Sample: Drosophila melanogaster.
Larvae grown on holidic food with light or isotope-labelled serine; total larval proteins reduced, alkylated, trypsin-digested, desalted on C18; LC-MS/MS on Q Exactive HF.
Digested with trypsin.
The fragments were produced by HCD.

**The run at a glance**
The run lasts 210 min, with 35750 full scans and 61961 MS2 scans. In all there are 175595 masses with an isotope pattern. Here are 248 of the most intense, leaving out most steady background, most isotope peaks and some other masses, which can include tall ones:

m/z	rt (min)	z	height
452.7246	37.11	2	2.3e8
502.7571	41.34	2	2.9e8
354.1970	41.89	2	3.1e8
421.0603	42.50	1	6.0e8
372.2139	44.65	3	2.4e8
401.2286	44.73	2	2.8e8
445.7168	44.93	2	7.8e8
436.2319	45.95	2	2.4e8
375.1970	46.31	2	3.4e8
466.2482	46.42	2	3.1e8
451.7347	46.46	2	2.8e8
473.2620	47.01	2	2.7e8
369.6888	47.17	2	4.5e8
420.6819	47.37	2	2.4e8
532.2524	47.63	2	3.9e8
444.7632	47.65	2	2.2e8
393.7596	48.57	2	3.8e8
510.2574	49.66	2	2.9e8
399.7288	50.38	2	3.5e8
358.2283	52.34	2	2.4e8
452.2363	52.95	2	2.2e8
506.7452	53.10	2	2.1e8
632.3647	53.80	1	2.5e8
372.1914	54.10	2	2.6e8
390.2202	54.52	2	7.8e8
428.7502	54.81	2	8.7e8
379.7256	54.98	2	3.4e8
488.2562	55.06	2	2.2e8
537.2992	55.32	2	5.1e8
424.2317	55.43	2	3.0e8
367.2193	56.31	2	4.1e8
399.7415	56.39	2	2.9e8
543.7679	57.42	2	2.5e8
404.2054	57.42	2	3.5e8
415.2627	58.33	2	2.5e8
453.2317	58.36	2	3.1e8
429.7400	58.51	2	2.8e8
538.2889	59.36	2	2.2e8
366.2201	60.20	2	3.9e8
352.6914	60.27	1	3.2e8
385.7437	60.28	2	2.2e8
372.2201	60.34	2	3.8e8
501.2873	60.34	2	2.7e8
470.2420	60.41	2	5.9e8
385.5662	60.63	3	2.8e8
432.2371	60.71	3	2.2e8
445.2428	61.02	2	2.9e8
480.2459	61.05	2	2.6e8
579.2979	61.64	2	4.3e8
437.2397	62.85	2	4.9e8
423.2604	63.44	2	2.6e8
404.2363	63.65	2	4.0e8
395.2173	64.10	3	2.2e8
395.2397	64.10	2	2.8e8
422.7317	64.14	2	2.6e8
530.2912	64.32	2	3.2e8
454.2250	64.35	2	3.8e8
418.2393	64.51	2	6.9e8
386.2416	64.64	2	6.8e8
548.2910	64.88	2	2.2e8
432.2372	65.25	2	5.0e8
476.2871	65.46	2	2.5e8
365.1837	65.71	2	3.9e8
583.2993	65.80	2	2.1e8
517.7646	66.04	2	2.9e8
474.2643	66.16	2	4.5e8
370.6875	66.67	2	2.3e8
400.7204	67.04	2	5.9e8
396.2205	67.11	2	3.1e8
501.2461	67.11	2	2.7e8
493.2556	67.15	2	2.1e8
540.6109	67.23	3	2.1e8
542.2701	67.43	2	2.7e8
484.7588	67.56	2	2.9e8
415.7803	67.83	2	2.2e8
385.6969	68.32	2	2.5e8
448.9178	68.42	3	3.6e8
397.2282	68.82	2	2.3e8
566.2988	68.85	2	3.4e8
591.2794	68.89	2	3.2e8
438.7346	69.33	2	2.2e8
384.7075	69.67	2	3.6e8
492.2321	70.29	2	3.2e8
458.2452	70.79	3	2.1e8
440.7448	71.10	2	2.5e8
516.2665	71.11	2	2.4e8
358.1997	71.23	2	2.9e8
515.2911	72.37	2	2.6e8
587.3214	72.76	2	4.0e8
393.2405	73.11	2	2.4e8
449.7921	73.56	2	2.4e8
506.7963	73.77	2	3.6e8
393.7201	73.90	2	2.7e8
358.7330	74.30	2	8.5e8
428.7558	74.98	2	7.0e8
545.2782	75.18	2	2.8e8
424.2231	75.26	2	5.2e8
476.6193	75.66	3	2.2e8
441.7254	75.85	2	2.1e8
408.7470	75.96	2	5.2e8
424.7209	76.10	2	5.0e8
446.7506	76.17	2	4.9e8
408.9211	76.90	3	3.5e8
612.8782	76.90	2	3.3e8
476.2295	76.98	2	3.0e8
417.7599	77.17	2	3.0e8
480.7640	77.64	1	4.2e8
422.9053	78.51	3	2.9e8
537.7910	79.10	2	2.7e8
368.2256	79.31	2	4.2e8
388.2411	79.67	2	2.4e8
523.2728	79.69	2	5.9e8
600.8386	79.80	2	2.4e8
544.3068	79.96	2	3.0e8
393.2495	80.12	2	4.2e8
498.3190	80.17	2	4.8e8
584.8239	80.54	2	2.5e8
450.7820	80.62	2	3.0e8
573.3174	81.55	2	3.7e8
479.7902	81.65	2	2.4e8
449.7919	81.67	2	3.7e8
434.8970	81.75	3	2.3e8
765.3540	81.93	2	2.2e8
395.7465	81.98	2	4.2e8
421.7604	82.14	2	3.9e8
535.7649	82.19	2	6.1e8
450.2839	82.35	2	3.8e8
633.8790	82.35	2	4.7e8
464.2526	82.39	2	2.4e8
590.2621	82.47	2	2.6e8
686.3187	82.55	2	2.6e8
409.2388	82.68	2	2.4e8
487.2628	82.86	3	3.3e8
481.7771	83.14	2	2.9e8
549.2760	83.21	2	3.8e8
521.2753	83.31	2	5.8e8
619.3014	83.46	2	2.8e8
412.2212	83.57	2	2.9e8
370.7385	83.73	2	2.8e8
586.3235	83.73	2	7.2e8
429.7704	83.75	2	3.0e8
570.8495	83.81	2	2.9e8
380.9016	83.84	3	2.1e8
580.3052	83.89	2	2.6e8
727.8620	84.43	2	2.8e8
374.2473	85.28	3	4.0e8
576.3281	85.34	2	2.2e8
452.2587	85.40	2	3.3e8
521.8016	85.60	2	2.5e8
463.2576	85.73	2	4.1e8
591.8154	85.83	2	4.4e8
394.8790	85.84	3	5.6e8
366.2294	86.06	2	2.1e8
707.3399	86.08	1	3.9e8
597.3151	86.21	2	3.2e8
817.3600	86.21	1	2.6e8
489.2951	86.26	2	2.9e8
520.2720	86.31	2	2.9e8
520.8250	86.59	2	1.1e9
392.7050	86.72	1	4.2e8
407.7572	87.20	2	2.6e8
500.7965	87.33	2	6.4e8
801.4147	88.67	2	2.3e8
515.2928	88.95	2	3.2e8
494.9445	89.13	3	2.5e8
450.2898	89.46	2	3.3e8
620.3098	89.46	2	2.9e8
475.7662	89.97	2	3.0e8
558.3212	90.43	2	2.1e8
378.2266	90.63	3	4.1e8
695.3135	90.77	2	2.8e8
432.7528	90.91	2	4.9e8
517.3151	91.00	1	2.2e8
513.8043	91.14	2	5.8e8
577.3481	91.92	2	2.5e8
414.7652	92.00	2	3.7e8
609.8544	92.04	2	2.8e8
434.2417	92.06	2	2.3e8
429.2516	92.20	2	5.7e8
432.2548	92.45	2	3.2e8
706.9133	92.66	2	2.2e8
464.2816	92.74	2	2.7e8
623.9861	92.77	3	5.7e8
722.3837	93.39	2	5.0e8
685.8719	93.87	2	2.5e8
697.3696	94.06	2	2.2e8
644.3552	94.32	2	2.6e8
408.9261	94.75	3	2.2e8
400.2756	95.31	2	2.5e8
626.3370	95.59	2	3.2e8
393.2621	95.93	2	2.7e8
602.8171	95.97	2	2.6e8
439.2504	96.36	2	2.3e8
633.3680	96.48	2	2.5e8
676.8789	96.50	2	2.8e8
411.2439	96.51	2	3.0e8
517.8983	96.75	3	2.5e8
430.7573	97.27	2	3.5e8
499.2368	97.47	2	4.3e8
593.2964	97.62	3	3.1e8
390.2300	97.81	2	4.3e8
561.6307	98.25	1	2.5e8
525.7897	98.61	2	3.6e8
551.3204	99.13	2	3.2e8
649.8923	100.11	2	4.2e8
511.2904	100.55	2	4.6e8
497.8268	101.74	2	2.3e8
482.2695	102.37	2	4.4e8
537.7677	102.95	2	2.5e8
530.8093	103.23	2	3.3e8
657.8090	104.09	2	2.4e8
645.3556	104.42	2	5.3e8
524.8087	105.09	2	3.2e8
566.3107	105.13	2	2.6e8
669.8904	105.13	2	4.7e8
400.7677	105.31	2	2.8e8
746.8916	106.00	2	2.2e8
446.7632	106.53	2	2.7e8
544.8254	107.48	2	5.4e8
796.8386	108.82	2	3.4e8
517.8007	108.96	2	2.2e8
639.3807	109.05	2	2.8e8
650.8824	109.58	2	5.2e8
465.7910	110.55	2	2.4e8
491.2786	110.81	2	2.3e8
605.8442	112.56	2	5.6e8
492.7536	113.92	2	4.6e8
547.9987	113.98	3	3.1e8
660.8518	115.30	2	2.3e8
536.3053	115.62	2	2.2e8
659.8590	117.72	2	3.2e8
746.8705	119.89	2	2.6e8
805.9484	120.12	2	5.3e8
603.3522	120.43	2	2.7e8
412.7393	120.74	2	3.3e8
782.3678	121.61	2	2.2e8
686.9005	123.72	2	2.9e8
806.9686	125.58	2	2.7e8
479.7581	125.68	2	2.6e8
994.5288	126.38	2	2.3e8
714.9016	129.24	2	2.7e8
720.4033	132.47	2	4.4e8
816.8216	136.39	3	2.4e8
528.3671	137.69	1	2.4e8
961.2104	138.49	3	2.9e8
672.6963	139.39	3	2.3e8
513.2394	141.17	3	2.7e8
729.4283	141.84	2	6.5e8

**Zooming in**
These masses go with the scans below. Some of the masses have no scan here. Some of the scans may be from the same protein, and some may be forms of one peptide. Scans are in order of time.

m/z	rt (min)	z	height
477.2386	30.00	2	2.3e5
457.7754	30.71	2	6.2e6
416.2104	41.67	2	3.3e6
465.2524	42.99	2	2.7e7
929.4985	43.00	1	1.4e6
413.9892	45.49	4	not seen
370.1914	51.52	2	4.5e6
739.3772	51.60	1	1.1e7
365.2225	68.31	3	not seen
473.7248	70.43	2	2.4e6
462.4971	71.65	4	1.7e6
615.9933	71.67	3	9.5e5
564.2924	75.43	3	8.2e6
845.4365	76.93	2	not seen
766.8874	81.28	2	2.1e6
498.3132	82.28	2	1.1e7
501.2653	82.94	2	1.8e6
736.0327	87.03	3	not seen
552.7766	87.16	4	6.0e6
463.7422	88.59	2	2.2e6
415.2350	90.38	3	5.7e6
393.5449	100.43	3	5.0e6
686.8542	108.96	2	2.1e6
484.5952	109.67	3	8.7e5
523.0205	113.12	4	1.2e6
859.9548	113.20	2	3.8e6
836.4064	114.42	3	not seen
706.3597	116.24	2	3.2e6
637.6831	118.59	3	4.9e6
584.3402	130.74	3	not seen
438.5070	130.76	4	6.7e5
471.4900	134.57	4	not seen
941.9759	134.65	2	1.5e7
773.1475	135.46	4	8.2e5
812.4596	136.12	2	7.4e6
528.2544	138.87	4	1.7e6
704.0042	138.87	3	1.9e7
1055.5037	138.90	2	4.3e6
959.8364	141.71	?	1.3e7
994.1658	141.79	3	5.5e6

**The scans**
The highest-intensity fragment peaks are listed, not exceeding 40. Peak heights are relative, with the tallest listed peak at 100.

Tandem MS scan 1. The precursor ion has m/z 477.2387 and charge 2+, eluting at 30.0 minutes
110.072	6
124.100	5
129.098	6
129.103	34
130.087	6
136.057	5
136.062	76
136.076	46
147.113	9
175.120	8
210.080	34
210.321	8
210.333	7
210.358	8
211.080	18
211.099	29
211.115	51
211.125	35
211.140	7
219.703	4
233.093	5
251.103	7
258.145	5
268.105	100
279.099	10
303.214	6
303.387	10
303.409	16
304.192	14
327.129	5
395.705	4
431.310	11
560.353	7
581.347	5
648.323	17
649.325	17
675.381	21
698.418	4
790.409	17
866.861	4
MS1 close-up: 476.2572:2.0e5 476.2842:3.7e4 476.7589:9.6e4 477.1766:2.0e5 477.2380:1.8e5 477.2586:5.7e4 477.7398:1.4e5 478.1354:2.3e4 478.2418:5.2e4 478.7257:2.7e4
Fragment matches: 175.120 is y1 +R; 303.214 is y2 +K; 431.310 is y3 +K; 560.353 is y4 +E; 675.381 is y5 +D; 790.409 is y6 +D; 395.705 is y6++; 279.099 is b2 +YD; 251.103 is a2; 136.076 is imm Y
Likeliest peptide: YDDEKKR, 99%

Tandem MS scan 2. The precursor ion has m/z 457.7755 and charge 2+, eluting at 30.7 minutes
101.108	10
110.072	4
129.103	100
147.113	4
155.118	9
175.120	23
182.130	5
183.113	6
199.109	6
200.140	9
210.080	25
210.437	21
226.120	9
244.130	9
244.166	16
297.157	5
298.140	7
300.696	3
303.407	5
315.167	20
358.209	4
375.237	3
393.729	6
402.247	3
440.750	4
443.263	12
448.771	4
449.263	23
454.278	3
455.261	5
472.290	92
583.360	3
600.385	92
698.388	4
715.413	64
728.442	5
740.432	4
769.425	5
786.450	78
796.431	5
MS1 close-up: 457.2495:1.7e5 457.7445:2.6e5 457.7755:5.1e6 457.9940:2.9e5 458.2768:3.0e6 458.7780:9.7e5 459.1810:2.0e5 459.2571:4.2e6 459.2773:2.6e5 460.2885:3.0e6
Fragment matches: 175.120 is y1 +R; 375.237 is y3 +TV; 472.290 is y4 +P; 600.385 is y5 +K; 300.696 is y5++; 715.413 is y6 +D; 358.209 is y6++; 786.450 is y7 +A; 393.729 is y7++; 200.140 is b2 +KA; 315.167 is b3 +D; 443.263 is b4 +K; 740.432 is b7 +PTV; 454.278 is y4-H2O; 455.261 is y4-NH3; 583.360 is y5-NH3; 698.388 is y6-NH3; 769.425 is y7-NH3; 182.130 is b2-H2O; 183.113 is b2-NH3; 297.157 is b3-H2O; 298.140 is b3-NH3; 101.108 is a1; 448.771 is prec-H2O++; 449.263 is prec-NH3++; 199.109 is int(PT); 244.130 is int(DK)
Likeliest peptide: KADKPTVR, 99%

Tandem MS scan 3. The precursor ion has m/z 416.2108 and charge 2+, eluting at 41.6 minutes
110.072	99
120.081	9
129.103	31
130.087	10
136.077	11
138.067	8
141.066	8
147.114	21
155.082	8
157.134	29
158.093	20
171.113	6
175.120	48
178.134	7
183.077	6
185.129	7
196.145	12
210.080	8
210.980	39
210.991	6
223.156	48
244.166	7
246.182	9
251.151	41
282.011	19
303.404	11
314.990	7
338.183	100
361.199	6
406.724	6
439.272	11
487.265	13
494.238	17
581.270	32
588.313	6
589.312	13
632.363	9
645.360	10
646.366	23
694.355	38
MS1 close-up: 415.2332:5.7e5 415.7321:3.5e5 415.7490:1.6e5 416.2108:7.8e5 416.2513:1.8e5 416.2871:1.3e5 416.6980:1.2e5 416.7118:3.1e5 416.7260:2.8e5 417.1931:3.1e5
Fragment matches: 175.120 is y1 +R; 494.238 is y4 +DFG; 581.270 is y5 +S; 694.355 is y6 +L; 251.151 is b2 +HL; 338.183 is b3 +S; 158.093 is y1-NH3; 361.199 is y3-H2O; 223.156 is a2; 110.072 is imm H; 120.081 is imm F
Likeliest peptide: HLSDFGR, 90%

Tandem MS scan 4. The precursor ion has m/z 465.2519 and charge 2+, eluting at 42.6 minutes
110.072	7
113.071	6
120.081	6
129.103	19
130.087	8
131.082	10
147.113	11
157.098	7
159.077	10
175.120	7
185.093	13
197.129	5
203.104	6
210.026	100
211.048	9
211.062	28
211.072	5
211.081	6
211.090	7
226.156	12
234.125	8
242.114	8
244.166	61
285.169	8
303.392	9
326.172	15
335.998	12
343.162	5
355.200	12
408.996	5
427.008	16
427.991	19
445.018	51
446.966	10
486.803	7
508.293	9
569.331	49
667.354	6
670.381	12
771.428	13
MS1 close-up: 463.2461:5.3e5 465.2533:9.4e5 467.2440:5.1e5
Fragment matches: 147.113 is y1 +K; 244.166 is y2 +P; 569.331 is y5 +PVE; 285.169 is y5++; 670.381 is y6 +T; 771.428 is y7 +T; 159.077 is b2 +AS; 129.103 is y1-H2O; 130.087 is y1-NH3; 226.156 is y2-H2O; 355.200 is y3-H2O; 242.114 is b3-H2O; 343.162 is b4-H2O; 131.082 is a2; 326.172 is int(PVE)
Likeliest peptide: ASTTPVEPK, 99%

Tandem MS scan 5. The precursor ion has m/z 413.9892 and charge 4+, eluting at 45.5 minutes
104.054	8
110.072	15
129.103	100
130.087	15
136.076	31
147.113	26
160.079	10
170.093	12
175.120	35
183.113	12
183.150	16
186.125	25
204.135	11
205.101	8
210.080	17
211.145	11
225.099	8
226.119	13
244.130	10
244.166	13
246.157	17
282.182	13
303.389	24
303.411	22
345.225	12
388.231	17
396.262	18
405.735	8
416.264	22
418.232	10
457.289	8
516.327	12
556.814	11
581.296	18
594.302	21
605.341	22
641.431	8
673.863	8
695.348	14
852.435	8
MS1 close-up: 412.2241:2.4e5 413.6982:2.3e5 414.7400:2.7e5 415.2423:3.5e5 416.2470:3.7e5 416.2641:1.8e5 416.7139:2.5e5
Fragment matches: 175.120 is y1 +R; 246.157 is y2 +A; 345.225 is y3 +V; 416.264 is y4 +A; 556.814 is y10++; 605.341 is y11++ +P; 183.113 is b2-NH3
Likeliest peptide: KADKPTVRQPDAVAR at M+1, 90%

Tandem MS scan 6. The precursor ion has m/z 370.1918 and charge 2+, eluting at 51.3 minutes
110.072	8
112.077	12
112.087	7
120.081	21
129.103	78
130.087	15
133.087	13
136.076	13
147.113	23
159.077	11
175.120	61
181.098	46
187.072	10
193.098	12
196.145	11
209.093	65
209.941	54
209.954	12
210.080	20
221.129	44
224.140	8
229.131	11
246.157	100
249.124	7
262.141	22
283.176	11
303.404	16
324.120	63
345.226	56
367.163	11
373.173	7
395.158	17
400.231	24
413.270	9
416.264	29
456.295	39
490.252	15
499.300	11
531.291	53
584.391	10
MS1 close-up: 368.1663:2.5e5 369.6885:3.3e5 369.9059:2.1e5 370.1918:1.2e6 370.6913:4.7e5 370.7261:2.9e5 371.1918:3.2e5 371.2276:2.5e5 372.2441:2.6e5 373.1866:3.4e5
Fragment matches: 175.120 is y1 +R; 246.157 is y2 +A; 345.226 is y3 +V; 416.264 is y4 +A; 531.291 is y5 +D; 209.093 is b2 +[-17.0265]-QP; 324.120 is b3 +D; 395.158 is b4 +A; 229.131 is y2-NH3; 181.098 is a2; 367.163 is a4; 159.077 is int(DA-CO); 187.072 is int(DA); 112.087 is imm R-NH3
Likeliest peptide: [-17.0265]-QPDAVAR, 98%

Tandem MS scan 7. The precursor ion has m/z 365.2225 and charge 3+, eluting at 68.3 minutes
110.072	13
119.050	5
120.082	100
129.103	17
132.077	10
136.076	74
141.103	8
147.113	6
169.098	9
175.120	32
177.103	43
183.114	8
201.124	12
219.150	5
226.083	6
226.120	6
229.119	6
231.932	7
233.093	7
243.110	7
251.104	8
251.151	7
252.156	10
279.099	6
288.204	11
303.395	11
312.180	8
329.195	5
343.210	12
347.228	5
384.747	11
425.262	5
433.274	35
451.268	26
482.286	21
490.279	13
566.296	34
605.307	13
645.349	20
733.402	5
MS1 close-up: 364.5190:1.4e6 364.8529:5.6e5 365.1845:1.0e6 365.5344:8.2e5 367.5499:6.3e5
Fragment matches: 175.120 is y1 +R; 329.195 is y3 +PG; 384.747 is y7++; 433.274 is y8++ +P; 229.119 is b2 +LD; 451.268 is b9-H2O++; 201.124 is a2
Likeliest peptide: LDPALVRPGR, 90%
Probable co-eluting peptide: VFNKDFPAR [z=3] - 343.210 is y3; 490.279 is y4; 605.307 is y5; 733.402 is y6

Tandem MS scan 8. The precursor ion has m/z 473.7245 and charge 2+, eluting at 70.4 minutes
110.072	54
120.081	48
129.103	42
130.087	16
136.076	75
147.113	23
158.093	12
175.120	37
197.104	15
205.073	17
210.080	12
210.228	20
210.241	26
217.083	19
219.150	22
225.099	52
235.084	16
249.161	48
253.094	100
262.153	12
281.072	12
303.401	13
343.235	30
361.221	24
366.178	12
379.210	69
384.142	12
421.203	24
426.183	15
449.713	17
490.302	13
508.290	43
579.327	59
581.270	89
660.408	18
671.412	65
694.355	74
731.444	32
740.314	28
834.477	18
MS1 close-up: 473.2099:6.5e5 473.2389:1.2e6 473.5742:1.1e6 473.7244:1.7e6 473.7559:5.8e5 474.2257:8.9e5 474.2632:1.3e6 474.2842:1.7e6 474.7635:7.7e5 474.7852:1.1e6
Relative to scan 3, the neutral mass is about 115.03 Da heavier. Recurring here: scan 3's y1, y5 and y6. Moved by the same mass: that scan's b2 to 366.178 (b3 here).
Fragment matches: 175.120 is y1 +R; 379.210 is y3 +FG; 581.270 is y5 +SD; 694.355 is y6 +L; 253.094 is b2 +[+27.9949]-SH; 366.178 is b3 +L; 158.093 is y1-NH3; 235.084 is b2-H2O; 225.099 is a2; 110.072 is imm H; 120.081 is imm F
Likeliest peptide: [+27.9949]-SHLSDFGR, 80%; S[+27.9949]HLSDFGR, 5%
Too few site-determining ions to place the modification firmly.

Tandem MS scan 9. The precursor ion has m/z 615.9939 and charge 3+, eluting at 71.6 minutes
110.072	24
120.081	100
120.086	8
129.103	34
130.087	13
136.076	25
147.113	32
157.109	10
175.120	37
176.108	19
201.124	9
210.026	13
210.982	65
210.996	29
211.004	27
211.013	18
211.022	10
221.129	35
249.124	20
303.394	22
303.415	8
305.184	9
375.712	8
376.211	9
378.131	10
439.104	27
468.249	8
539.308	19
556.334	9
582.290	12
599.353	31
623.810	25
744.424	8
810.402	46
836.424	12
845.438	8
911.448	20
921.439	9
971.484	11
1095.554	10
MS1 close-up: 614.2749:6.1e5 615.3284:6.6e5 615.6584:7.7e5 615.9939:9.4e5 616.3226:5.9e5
Fragment matches: 175.120 is y1 +R; 556.334 is y4 +PQR; 375.712 is y6++ +GH; 623.810 is y10++; 599.353 is b5; 1095.554 is b9; 157.109 is y1-H2O; 539.308 is y4-NH3; 836.424 is y14-NH3++; 110.072 is imm H; 120.081 is imm F; 136.076 is imm Y; 376.211 is y6++ isotope
Likeliest peptide: RILTDYGFEGHPQRR at M+1, 85%

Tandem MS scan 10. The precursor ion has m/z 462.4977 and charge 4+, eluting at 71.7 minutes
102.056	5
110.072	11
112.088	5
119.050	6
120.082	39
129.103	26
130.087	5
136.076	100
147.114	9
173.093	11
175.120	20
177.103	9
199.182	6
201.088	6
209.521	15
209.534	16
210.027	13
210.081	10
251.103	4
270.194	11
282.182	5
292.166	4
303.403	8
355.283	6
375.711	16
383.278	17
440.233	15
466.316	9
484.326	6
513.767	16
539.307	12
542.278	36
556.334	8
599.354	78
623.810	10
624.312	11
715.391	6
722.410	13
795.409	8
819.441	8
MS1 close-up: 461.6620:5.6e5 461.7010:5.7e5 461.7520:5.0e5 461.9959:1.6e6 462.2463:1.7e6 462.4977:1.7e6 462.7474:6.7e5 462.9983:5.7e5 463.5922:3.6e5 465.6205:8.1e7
Fragment matches: 175.120 is y1 +R; 556.334 is y4 +PQR; 375.711 is y6++ +GH; 440.233 is y7++ +E; 513.767 is y8++ +F; 542.278 is y9++ +G; 623.810 is y10++ +Y; 270.194 is b2 +RI; 383.278 is b3 +L; 484.326 is b4 +T; 599.354 is b5 +D; 819.441 is b7 +YG; 539.307 is y4-NH3; 466.316 is b4-H2O; 355.283 is a3; 102.056 is imm E; 110.072 is imm H; 112.088 is imm R-NH3; 120.082 is imm F; 136.076 is imm Y; 624.312 is y10++ isotope
Likeliest peptide: RILTDYGFEGHPQRR at M+2, 99%

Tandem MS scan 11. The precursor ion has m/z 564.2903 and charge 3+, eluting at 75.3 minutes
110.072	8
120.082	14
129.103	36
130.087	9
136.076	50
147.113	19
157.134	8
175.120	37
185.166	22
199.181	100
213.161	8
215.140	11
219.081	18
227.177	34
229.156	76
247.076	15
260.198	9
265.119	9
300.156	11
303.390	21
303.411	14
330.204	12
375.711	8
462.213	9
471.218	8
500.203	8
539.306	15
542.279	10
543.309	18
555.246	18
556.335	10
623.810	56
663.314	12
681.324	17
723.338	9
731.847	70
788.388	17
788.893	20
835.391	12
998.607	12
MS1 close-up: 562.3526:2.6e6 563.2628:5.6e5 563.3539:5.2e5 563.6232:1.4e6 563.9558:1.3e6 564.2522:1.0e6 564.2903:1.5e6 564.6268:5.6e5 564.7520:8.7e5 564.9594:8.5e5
Fragment matches: 175.120 is y1 +R; 556.335 is y4 +PQR; 375.711 is y6++ +GH; 542.279 is y9++ +GFE; 623.810 is y10++ +Y; 681.324 is y11++ +D; 731.847 is y12++ +T; 788.388 is y13++ +L; 227.177 is b2 +IL; 539.306 is y4-NH3; 723.338 is y12-NH3++; 199.181 is a2; 215.140 is int(LT); 110.072 is imm H; 120.082 is imm F; 136.076 is imm Y; 788.893 is y13++ isotope
Likeliest peptide: ILTDYGFEGHPQRR at M+2, 99%

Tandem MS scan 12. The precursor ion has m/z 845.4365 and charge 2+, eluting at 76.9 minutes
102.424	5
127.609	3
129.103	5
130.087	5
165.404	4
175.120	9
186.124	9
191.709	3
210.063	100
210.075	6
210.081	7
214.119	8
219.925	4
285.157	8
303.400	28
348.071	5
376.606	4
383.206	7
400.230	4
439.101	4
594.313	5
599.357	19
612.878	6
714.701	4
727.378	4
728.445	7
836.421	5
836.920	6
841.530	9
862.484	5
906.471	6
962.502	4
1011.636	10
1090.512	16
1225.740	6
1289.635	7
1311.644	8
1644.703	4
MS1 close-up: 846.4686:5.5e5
Fragment matches: 175.120 is y1 +R; 400.230 is y3 +PQ; 594.313 is y5 +GH; 1090.512 is y9; 599.357 is b5; 1289.635 is b11; 383.206 is y3-NH3; 836.421 is prec-NH3++; 836.920 is prec-NH3++ isotope
Likeliest peptide: RILTDYGFEGHPQR at M+1, 85%

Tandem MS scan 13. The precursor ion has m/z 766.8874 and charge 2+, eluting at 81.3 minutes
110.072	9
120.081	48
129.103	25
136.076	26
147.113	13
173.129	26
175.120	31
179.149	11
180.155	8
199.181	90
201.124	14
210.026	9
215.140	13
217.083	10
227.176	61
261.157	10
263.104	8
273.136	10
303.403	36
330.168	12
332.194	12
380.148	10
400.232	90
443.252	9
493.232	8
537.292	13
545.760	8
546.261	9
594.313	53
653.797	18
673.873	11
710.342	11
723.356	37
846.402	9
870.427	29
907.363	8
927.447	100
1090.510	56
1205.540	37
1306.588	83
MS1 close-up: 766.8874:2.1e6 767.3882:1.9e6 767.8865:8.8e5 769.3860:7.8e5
Fragment matches: 175.120 is y1 +R; 400.232 is y3 +PQ; 537.292 is y4 +H; 594.313 is y5 +G; 723.356 is y6 +E; 870.427 is y7 +F; 927.447 is y8 +G; 1090.510 is y9 +Y; 545.760 is y9++; 1205.540 is y10 +D; 1306.588 is y11 +T; 653.797 is y11++; 710.342 is y12++ +L; 227.176 is b2 +IL; 443.252 is b4 +TD; 199.181 is a2; 215.140 is int(LT); 217.083 is int(TD); 330.168 is int(LTD); 380.148 is int(TDY); 493.232 is int(LTDY); 110.072 is imm H; 120.081 is imm F; 136.076 is imm Y; 546.261 is y9++ isotope
Likeliest peptide: ILTDYGFEGHPQR, 90%

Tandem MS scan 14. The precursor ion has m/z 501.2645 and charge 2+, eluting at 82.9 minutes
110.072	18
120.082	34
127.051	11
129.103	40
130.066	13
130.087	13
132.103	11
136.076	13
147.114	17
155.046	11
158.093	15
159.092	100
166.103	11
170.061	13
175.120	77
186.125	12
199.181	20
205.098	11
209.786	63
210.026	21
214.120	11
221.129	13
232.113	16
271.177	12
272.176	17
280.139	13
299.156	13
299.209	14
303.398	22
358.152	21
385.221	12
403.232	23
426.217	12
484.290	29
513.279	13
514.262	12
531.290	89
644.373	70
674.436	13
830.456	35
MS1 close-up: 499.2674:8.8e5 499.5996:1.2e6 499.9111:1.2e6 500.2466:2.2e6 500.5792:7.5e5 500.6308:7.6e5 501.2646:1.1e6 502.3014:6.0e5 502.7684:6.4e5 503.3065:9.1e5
Fragment matches: 175.120 is y1 +R; 403.232 is y3 +VE; 531.290 is y4 +Q; 644.373 is y5 +I; 830.456 is y6 +W; 358.152 is b3 +GNW; 158.093 is y1-NH3; 385.221 is y3-H2O; 513.279 is y4-H2O; 514.262 is y4-NH3; 155.046 is b2-NH3; 159.092 is imm W
Likeliest peptide: GNWIQVER, 99%

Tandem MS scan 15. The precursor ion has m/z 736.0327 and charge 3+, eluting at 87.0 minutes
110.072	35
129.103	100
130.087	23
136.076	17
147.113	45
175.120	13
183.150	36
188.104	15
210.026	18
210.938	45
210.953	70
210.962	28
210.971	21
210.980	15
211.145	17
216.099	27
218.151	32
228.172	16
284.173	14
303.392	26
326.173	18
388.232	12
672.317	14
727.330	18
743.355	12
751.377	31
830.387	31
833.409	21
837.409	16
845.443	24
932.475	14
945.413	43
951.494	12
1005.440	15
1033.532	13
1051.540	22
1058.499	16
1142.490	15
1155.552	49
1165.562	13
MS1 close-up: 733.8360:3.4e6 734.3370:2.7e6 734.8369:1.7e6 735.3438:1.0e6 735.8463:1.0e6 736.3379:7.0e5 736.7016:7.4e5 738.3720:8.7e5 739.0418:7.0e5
Fragment matches: 147.113 is y1 +K; 284.173 is y2 +H; 672.317 is y5 +C[+57.0215]EV; 743.355 is y6 +A; 830.387 is y7 +S; 945.413 is y8 +D; 1058.499 is y9 +L; 1155.552 is y10 +P; 228.172 is b2 +VK; 837.409 is b7; 1051.540 is b9 +LT; 129.103 is y1-H2O; 130.087 is y1-NH3; 211.145 is b2-NH3; 932.475 is b8-H2O; 1033.532 is b9-H2O; 326.173 is int(PLD); 110.072 is imm H; 136.076 is imm Y
Likeliest peptide: VKTYTDELTPLDSAC[+57.0215]EVHK, 99%

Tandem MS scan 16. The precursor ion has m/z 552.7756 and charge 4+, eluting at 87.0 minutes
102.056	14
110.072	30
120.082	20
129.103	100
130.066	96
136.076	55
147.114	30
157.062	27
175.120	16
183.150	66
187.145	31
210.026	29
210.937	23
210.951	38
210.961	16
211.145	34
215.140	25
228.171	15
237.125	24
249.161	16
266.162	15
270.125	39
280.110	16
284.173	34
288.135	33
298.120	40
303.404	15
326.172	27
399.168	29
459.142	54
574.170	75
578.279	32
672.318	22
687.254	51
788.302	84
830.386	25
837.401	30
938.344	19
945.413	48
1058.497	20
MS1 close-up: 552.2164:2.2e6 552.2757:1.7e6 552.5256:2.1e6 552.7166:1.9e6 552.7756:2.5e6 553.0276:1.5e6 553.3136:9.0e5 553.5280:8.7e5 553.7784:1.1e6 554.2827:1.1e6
Fragment matches: 147.114 is y1 +K; 284.173 is y2 +H; 672.318 is y5 +C[+57.0215]EV; 830.386 is y7 +SA; 945.413 is y8 +D; 1058.497 is y9 +L; 578.279 is y10++ +P; 228.171 is b2 +VK; 837.401 is b7; 129.103 is y1-H2O; 266.162 is y2-H2O; 211.145 is b2-NH3; 326.172 is int(PLD); 102.056 is imm E; 110.072 is imm H; 136.076 is imm Y
Likeliest peptide: VKTYTDELTPLDSAC[+57.0215]EVHK at M+2, 99%

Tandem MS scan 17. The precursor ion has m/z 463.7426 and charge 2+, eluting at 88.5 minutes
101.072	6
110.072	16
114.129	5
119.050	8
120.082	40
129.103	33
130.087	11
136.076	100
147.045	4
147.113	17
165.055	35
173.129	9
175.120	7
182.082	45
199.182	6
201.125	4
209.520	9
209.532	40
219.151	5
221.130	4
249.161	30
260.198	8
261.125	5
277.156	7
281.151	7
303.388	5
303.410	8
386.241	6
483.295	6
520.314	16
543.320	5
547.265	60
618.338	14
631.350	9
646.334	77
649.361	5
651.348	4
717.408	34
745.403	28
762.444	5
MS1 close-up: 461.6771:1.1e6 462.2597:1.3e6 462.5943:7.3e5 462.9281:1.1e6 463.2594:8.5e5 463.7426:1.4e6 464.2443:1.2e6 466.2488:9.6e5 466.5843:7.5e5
Fragment matches: 182.082 is y1 +Y; 281.151 is y2 +V; 547.265 is b4; 646.334 is b5 +V; 745.403 is b6 +V; 618.338 is a5; 717.408 is a6; 120.082 is imm F; 136.076 is imm Y
Likeliest peptide: NRFEVVY, 75%

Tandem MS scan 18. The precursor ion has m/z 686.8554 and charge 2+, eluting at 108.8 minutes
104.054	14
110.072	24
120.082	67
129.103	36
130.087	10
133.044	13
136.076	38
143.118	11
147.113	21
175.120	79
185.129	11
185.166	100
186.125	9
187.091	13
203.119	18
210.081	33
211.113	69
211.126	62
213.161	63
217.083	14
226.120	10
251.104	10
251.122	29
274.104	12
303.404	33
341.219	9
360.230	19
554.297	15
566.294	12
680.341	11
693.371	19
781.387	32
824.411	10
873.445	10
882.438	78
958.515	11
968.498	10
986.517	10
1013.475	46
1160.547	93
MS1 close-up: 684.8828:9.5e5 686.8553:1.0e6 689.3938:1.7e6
Fragment matches: 175.120 is y1 +R; 566.294 is y4 +YID; 680.341 is y5 +N; 781.387 is y6 +T; 882.438 is y7 +T; 1013.475 is y8 +M; 1160.547 is y9 +F; 213.161 is b2 +IV; 360.230 is b3 +F; 693.371 is b6 +MTT; 185.166 is a2; 104.054 is imm M; 120.082 is imm F; 136.076 is imm Y
Likeliest peptide: IVFMTTNYIDR, 99%

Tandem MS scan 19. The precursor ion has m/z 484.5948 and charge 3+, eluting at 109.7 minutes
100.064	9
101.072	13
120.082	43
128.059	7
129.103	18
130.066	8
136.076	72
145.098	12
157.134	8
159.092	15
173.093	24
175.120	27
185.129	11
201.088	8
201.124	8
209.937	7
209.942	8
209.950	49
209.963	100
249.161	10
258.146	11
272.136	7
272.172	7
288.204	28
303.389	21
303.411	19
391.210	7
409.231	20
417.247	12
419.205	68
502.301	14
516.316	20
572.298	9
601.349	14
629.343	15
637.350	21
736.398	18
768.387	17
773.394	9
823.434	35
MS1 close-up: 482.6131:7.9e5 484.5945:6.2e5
Fragment matches: 175.120 is y1 +R; 288.204 is y2 +L; 417.247 is y3 +E; 516.316 is y4 +V; 736.398 is y6 +GY; 823.434 is y7 +S; 272.136 is b2 +RD; 419.205 is b3 +F; 629.343 is b5 +PL; 773.394 is b7 +SG; 128.059 is b2-NH3++; 391.210 is a3; 601.349 is a5; 201.124 is int(LS); 258.146 is int(LSG); 120.082 is imm F; 136.076 is imm Y
Likeliest peptide: RDFPLSGYVELR, 99%

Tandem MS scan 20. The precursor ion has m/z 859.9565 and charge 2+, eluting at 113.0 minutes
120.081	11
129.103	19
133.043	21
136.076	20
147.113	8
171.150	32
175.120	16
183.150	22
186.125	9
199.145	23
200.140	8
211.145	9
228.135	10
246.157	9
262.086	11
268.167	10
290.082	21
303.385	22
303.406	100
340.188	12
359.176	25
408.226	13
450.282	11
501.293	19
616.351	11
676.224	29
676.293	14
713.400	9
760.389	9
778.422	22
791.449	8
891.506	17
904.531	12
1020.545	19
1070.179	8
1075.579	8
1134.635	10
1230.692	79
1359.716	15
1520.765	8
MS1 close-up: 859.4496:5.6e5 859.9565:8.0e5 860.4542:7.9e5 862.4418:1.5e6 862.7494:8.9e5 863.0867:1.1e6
Fragment matches: 147.113 is y1 +K; 450.282 is y3 +FR; 778.422 is y6 +AQE; 891.506 is y7 +L; 1020.545 is y8 +E; 1230.692 is y10 +PL; 1359.716 is y11 +E; 760.389 is y12++ +C[+57.0215]; 199.145 is b2 +VV; 359.176 is b3 +C[+57.0215]; 129.103 is y1-H2O; 171.150 is a2; 340.188 is int(EPL); 120.081 is imm F; 133.043 is imm C(cam)
Likeliest peptide: VVC[+57.0215]EPLELAQEFRK at M+1, 99%

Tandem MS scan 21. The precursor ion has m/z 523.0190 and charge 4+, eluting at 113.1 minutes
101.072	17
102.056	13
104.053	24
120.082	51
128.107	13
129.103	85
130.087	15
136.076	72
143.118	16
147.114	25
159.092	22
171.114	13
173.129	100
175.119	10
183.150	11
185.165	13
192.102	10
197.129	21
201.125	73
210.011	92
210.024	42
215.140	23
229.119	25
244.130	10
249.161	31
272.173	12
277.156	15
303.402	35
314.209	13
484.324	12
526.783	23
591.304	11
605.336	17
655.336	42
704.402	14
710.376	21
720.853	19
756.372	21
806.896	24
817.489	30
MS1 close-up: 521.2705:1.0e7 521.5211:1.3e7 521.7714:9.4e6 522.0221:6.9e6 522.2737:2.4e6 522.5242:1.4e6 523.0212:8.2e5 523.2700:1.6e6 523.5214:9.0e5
Fragment matches: 175.119 is y1 +R; 272.173 is y2 +P; 710.376 is y6; 526.783 is y8++ +WR; 591.304 is y9++ +E; 655.336 is y11++ +GA; 720.853 is y12++ +M; 756.372 is y13++ +A; 806.896 is y14++ +T; 201.125 is b2 +TV; 314.209 is b3 +L; 173.129 is a2; 249.161 is int(LY-CO); 277.156 is int(LY); 102.056 is imm E; 104.053 is imm M; 120.082 is imm F; 136.076 is imm Y; 159.092 is imm W
Likeliest peptide: TVLYTAMGAEWRPFGHPR, 99%

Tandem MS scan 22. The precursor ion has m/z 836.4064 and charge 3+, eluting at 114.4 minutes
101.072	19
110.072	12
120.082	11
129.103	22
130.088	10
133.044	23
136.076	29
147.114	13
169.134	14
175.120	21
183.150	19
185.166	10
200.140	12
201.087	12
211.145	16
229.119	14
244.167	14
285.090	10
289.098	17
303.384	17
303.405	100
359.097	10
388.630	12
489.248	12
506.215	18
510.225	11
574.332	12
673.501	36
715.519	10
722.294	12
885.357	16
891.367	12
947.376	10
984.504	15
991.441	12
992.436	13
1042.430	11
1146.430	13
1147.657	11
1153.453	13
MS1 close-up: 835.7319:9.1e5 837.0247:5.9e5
Fragment matches: no assignments
Likeliest peptide: no confident match

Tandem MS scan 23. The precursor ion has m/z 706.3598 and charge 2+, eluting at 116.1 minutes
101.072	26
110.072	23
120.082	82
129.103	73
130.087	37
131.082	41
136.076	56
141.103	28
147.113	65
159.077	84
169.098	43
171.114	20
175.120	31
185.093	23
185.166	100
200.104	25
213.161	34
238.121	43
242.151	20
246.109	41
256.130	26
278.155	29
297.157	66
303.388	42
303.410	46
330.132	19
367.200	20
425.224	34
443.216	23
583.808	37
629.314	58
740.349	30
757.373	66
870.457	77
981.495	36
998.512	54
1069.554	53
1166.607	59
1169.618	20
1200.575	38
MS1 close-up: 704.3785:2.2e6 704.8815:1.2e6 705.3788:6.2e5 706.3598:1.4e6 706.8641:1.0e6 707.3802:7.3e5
Fragment matches: 147.113 is y1 +K; 278.155 is y2 +M; 425.224 is y3 +F; 629.314 is y5 +GF; 757.373 is y6 +Q; 870.457 is y7 +I; 998.512 is y8 +Q; 1069.554 is y9 +A; 1166.607 is y10 +P; 583.808 is y10++; 159.077 is b2 +SA; 246.109 is b3 +S; 129.103 is y1-H2O; 130.087 is y1-NH3; 740.349 is y6-NH3; 981.495 is y8-NH3; 131.082 is a2; 141.103 is int(PA-CO); 169.098 is int(PA); 185.093 is int(SP); 200.104 is int(AQ); 238.121 is int(ASP-H2O); 242.151 is int(QI); 256.130 is int(ASP); 297.157 is int(PAQ); 101.072 is imm Q; 120.082 is imm F
Likeliest peptide: SASPAQIQGFFMK, 99%

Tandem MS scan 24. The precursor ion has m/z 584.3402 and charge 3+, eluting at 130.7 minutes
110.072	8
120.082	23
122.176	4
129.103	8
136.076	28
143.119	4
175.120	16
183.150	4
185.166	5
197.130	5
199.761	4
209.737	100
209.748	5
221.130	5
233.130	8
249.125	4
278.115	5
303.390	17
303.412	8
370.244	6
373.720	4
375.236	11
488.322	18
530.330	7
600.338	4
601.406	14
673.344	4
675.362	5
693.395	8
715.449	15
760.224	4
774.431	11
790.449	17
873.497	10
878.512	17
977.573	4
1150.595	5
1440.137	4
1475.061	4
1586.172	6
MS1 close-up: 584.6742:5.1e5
Fragment matches: 175.120 is y1 +R; 375.236 is y3 +SL; 488.322 is y4 +L; 601.406 is y5 +L; 715.449 is y6 +N; 878.512 is y7 +Y; 977.573 is y8 +V; 675.362 is b5; 774.431 is b6 +V; 873.497 is b7 +V; 1150.595 is b9 +YN; 278.115 is int(YN); 120.082 is imm F; 136.076 is imm Y
Likeliest peptide: KNRFEVVYNLLSLR, 99%

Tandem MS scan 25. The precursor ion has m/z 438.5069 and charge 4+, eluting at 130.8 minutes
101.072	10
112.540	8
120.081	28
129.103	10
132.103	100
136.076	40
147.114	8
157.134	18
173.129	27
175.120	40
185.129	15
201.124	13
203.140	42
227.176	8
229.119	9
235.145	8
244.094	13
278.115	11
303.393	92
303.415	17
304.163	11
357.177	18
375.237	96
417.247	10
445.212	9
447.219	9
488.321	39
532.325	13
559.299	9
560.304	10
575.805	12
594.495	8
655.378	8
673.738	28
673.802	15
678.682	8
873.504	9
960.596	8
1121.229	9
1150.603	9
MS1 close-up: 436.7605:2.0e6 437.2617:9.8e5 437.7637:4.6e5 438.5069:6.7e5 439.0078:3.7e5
Same neutral mass as scan 24, in a different charge state and at about the same time. The peaks in common include scan 24's b7, b9, y1, y3 and y4.
Fragment matches: 175.120 is y1 +R; 375.237 is y3 +SL; 488.321 is y4 +L; 873.504 is b7; 1150.603 is b9 +YN; 575.805 is b9++; 120.081 is imm F; 136.076 is imm Y
Likeliest peptide: KNRFEVVYNLLSLR, 90%

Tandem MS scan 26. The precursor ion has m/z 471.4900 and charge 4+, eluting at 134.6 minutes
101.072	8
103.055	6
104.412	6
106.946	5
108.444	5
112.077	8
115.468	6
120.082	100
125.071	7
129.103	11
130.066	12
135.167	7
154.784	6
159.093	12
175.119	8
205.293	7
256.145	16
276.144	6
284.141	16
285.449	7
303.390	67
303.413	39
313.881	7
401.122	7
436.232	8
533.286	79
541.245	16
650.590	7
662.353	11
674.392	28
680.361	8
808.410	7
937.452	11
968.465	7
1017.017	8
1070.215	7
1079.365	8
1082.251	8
Fragment matches: 175.119 is y1 +R; 436.232 is y3 +NF; 533.286 is y4 +P; 680.361 is y5 +F; 808.410 is y6 +Q; 937.452 is y7 +E; 662.353 is b6; 256.145 is int(PW-CO); 284.141 is int(PW); 541.245 is int(PWEQ); 101.072 is imm Q; 120.082 is imm F; 159.093 is imm W
Likeliest peptide: KFDLSAPWEQFPNFR at M+1, 99%

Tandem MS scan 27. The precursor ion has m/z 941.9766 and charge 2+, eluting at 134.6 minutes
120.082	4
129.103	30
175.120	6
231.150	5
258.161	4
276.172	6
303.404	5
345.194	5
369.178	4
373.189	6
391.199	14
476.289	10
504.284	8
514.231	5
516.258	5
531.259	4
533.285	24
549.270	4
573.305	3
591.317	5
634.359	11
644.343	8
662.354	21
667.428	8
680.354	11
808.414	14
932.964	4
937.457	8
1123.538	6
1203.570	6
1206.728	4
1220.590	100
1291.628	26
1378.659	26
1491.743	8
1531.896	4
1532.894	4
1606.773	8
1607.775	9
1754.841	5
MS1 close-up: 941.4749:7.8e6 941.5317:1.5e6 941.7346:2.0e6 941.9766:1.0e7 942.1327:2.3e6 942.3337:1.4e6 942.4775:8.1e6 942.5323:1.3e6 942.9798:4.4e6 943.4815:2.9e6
Fragment matches: 175.120 is y1 +R; 533.285 is y4 +PNF; 680.354 is y5 +F; 808.414 is y6 +Q; 937.457 is y7 +E; 1123.538 is y8 +W; 1220.590 is y9 +P; 1291.628 is y10 +A; 1378.659 is y11 +S; 1491.743 is y12 +L; 1606.773 is y13 +D; 276.172 is b2 +KF; 391.199 is b3 +D; 504.284 is b4 +L; 591.317 is b5 +S; 662.354 is b6 +A; 516.258 is y4-NH3; 1203.570 is y9-NH3; 258.161 is b2-H2O; 373.189 is b3-H2O; 573.305 is b5-H2O; 644.343 is b6-H2O; 476.289 is a4; 634.359 is a6; 932.964 is prec-NH3++; 120.082 is imm F; 1607.775 is y13 isotope
Likeliest peptide: KFDLSAPWEQFPNFR at M+1, 99%

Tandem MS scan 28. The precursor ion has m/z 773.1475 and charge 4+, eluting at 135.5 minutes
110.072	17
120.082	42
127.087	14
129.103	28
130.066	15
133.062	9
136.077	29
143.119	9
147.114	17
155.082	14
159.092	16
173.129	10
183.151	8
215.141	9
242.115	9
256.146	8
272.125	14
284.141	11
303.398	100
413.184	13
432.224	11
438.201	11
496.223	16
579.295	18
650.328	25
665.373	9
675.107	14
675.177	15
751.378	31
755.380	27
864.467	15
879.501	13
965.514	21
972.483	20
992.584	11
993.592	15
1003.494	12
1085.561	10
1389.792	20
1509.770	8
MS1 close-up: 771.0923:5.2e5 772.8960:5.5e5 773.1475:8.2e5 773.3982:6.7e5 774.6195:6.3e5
Fragment matches: 147.114 is y1 +K; 432.224 is y4 +GNN; 579.295 is y5 +F; 650.328 is y6 +A; 751.378 is y7 +T; 864.467 is y8 +L; 965.514 is y9 +T; 972.483 is b8; 1085.561 is b9 +L; 1509.770 is b13; 755.380 is b13++; 129.103 is y1-H2O; 1003.494 is b17-NH3++; 215.141 is int(TL); 256.146 is int(PW-CO); 284.141 is int(PW); 413.184 is int(PWE); 110.072 is imm H; 120.082 is imm F; 159.092 is imm W
Likeliest peptide: TREQQTLDLHMGVPWETVTLTAFGNNK at M+3, 90%

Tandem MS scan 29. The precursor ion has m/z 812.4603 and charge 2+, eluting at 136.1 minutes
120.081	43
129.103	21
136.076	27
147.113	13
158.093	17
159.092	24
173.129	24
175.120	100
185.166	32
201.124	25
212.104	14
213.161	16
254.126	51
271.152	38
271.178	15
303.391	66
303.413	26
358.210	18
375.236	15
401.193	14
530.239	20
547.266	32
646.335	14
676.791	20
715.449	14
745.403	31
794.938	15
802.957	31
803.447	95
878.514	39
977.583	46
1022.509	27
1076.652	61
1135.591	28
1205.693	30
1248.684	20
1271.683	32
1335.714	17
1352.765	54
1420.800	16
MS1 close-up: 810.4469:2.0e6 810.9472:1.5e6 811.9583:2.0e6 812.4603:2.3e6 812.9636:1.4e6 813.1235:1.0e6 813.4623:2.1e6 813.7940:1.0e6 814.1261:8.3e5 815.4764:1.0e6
Fragment matches: 175.120 is y1 +R; 375.236 is y3 +SL; 715.449 is y6 +NLL; 878.514 is y7 +Y; 977.583 is y8 +V; 1076.652 is y9 +V; 1205.693 is y10 +E; 1352.765 is y11 +F; 271.152 is b2 +NR; 547.266 is b4 +FE; 646.335 is b5 +V; 745.403 is b6 +V; 1022.509 is b8 +YN; 1135.591 is b9 +L; 1248.684 is b10 +L; 1335.714 is b11 +S; 158.093 is y1-NH3; 271.178 is y2-NH3; 358.210 is y3-NH3; 254.126 is b2-NH3; 401.193 is b3-NH3; 530.239 is b4-NH3; 802.957 is prec-H2O++; 803.447 is prec-NH3++; 173.129 is int(LS-CO); 201.124 is int(LS); 120.081 is imm F; 136.076 is imm Y
Likeliest peptide: NRFEVVYNLLSLR at M+1, 99%

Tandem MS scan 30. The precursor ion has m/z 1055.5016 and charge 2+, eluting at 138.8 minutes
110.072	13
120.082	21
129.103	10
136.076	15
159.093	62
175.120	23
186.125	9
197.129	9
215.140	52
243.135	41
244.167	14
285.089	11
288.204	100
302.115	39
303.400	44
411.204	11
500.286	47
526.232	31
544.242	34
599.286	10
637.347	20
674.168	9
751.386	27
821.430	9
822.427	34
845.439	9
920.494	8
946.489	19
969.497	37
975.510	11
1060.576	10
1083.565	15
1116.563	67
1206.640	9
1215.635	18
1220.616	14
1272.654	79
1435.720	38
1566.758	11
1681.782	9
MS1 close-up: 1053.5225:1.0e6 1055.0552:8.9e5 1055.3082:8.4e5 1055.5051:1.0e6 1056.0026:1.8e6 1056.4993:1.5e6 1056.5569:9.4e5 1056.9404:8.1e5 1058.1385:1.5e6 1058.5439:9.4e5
Fragment matches: 175.120 is y1 +R; 288.204 is y2 +L; 500.286 is y4 +PD; 637.347 is y5 +H; 751.386 is y6 +N; 822.427 is y7 +A; 969.497 is y8 +F; 1116.563 is y9 +F; 1215.635 is y10 +V; 1272.654 is y11 +G; 1435.720 is y12 +Y; 1566.758 is y13 +M; 1681.782 is y14 +D; 243.135 is b2 +EI; 544.242 is b4 +WD; 411.204 is b3-H2O; 526.232 is b4-H2O; 215.140 is a2; 302.115 is int(WD); 110.072 is imm H; 120.082 is imm F; 136.076 is imm Y; 159.093 is imm W
Likeliest peptide: EIWDMYGVFFANHPDLR, 99%

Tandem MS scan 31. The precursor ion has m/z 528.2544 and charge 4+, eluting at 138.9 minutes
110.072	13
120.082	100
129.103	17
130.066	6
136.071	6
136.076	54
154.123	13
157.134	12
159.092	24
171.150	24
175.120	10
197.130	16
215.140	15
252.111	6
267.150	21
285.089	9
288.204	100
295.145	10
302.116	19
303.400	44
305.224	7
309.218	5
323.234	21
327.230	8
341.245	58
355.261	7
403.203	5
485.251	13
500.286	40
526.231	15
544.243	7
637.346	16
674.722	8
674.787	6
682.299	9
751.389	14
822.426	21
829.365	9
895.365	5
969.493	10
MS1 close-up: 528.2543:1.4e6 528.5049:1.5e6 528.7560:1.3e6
The same neutral mass as scan 30, at another charge and at about the same time. The peaks in common include that scan's b4, y1, y2, y4, y5, y6, y7 and y8.
Fragment matches: 175.120 is y1 +R; 288.204 is y2 +L; 500.286 is y4 +PD; 637.346 is y5 +H; 751.389 is y6 +N; 822.426 is y7 +A; 969.493 is y8 +F; 485.251 is y8++; 544.243 is b4; 895.365 is b7 +MYG; 403.203 is y7-NH3++; 526.231 is b4-H2O; 215.140 is a2; 252.111 is int(NH); 267.150 is int(FF-CO); 295.145 is int(FF); 302.116 is int(WD); 110.072 is imm H; 120.082 is imm F; 136.076 is imm Y; 159.092 is imm W
Likeliest peptide: EIWDMYGVFFANHPDLR, 99%

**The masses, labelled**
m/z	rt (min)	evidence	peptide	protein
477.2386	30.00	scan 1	YDDEKKR	ND-30
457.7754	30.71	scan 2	KADKPTVR	ND-30
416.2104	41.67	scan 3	HLSDFGR	ND-30
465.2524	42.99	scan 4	ASTTPVEPK	ND-30
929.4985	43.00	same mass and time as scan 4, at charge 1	ASTTPVEPK	ND-30
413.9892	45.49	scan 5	KADKPTVRQPDAVAR at M+1	ND-30
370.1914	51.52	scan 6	[-17.0265]-QPDAVAR	ND-30
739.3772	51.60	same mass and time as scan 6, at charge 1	[-17.0265]-QPDAVAR	ND-30
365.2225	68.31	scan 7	LDPALVRPGR	Mitochondrial chaperone BCS1 (Q1EHJ2)
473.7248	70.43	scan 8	[+27.9949]-SHLSDFGR (site uncertain)	ND-30
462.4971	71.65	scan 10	RILTDYGFEGHPQRR at M+2	ND-30
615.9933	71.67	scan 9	RILTDYGFEGHPQRR at M+1	ND-30
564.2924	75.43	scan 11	ILTDYGFEGHPQRR at M+2	ND-30
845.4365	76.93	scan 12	RILTDYGFEGHPQR at M+1	ND-30
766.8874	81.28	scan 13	ILTDYGFEGHPQR	ND-30
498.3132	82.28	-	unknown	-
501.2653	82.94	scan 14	GNWIQVER	Mitochondrial chaperone BCS1 (Q1EHJ2)
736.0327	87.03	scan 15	VKTYTDELTPLDSAC[+57.0215]EVHK	ND-30
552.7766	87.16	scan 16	VKTYTDELTPLDSAC[+57.0215]EVHK at M+2	ND-30
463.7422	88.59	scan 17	NRFEVVY (uncertain)	ND-30, if the peptide is right
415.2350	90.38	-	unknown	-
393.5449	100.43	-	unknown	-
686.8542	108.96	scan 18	IVFMTTNYIDR	Mitochondrial chaperone BCS1 (Q1EHJ2)
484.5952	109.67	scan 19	RDFPLSGYVELR	ND-30
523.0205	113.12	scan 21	TVLYTAMGAEWRPFGHPR	Mitochondrial chaperone BCS1 (Q1EHJ2)
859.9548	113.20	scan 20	VVC[+57.0215]EPLELAQEFRK at M+1	ND-30
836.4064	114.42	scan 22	unknown	-
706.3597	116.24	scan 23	SASPAQIQGFFMK	Mitochondrial chaperone BCS1 (Q1EHJ2)
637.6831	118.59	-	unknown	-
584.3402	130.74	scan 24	KNRFEVVYNLLSLR	ND-30
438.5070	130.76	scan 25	KNRFEVVYNLLSLR	ND-30
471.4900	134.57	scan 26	KFDLSAPWEQFPNFR at M+1	ND-30
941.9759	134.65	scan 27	KFDLSAPWEQFPNFR at M+1	ND-30
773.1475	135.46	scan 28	TREQQTLDLHMGVPWETVTLTAFGNNK at M+3	Mitochondrial chaperone BCS1 (Q1EHJ2)
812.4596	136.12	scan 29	NRFEVVYNLLSLR at M+1	ND-30
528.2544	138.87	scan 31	EIWDMYGVFFANHPDLR	ND-30
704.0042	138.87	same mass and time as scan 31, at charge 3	EIWDMYGVFFANHPDLR	ND-30
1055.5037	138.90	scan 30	EIWDMYGVFFANHPDLR	ND-30
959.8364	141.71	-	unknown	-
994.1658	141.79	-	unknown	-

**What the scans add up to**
- Scans 1, 2, 3, 4, 5, 6, 8, 9, 10, 11, 12, 13, 15, 16, 19, 20, 24, 25, 26, 27, 29, 30 and 31: 18 peptides of NADH dehydrogenase [ubiquinone] iron-sulfur protein 3, mitochondrial (ND-30, Q9VZU4). These scans cover residues 34-65, 125-138, 145-163 and 171-248 of its 265 residues. Scan 17 may belong here too.
- Scans 7, 14, 18, 21, 23 and 28: 6 peptides of Mitochondrial chaperone BCS1 (CG4908, Q1EHJ2). These scans cover residues 111-145, 167-184, 327-347 and 391-403 of its 437 residues.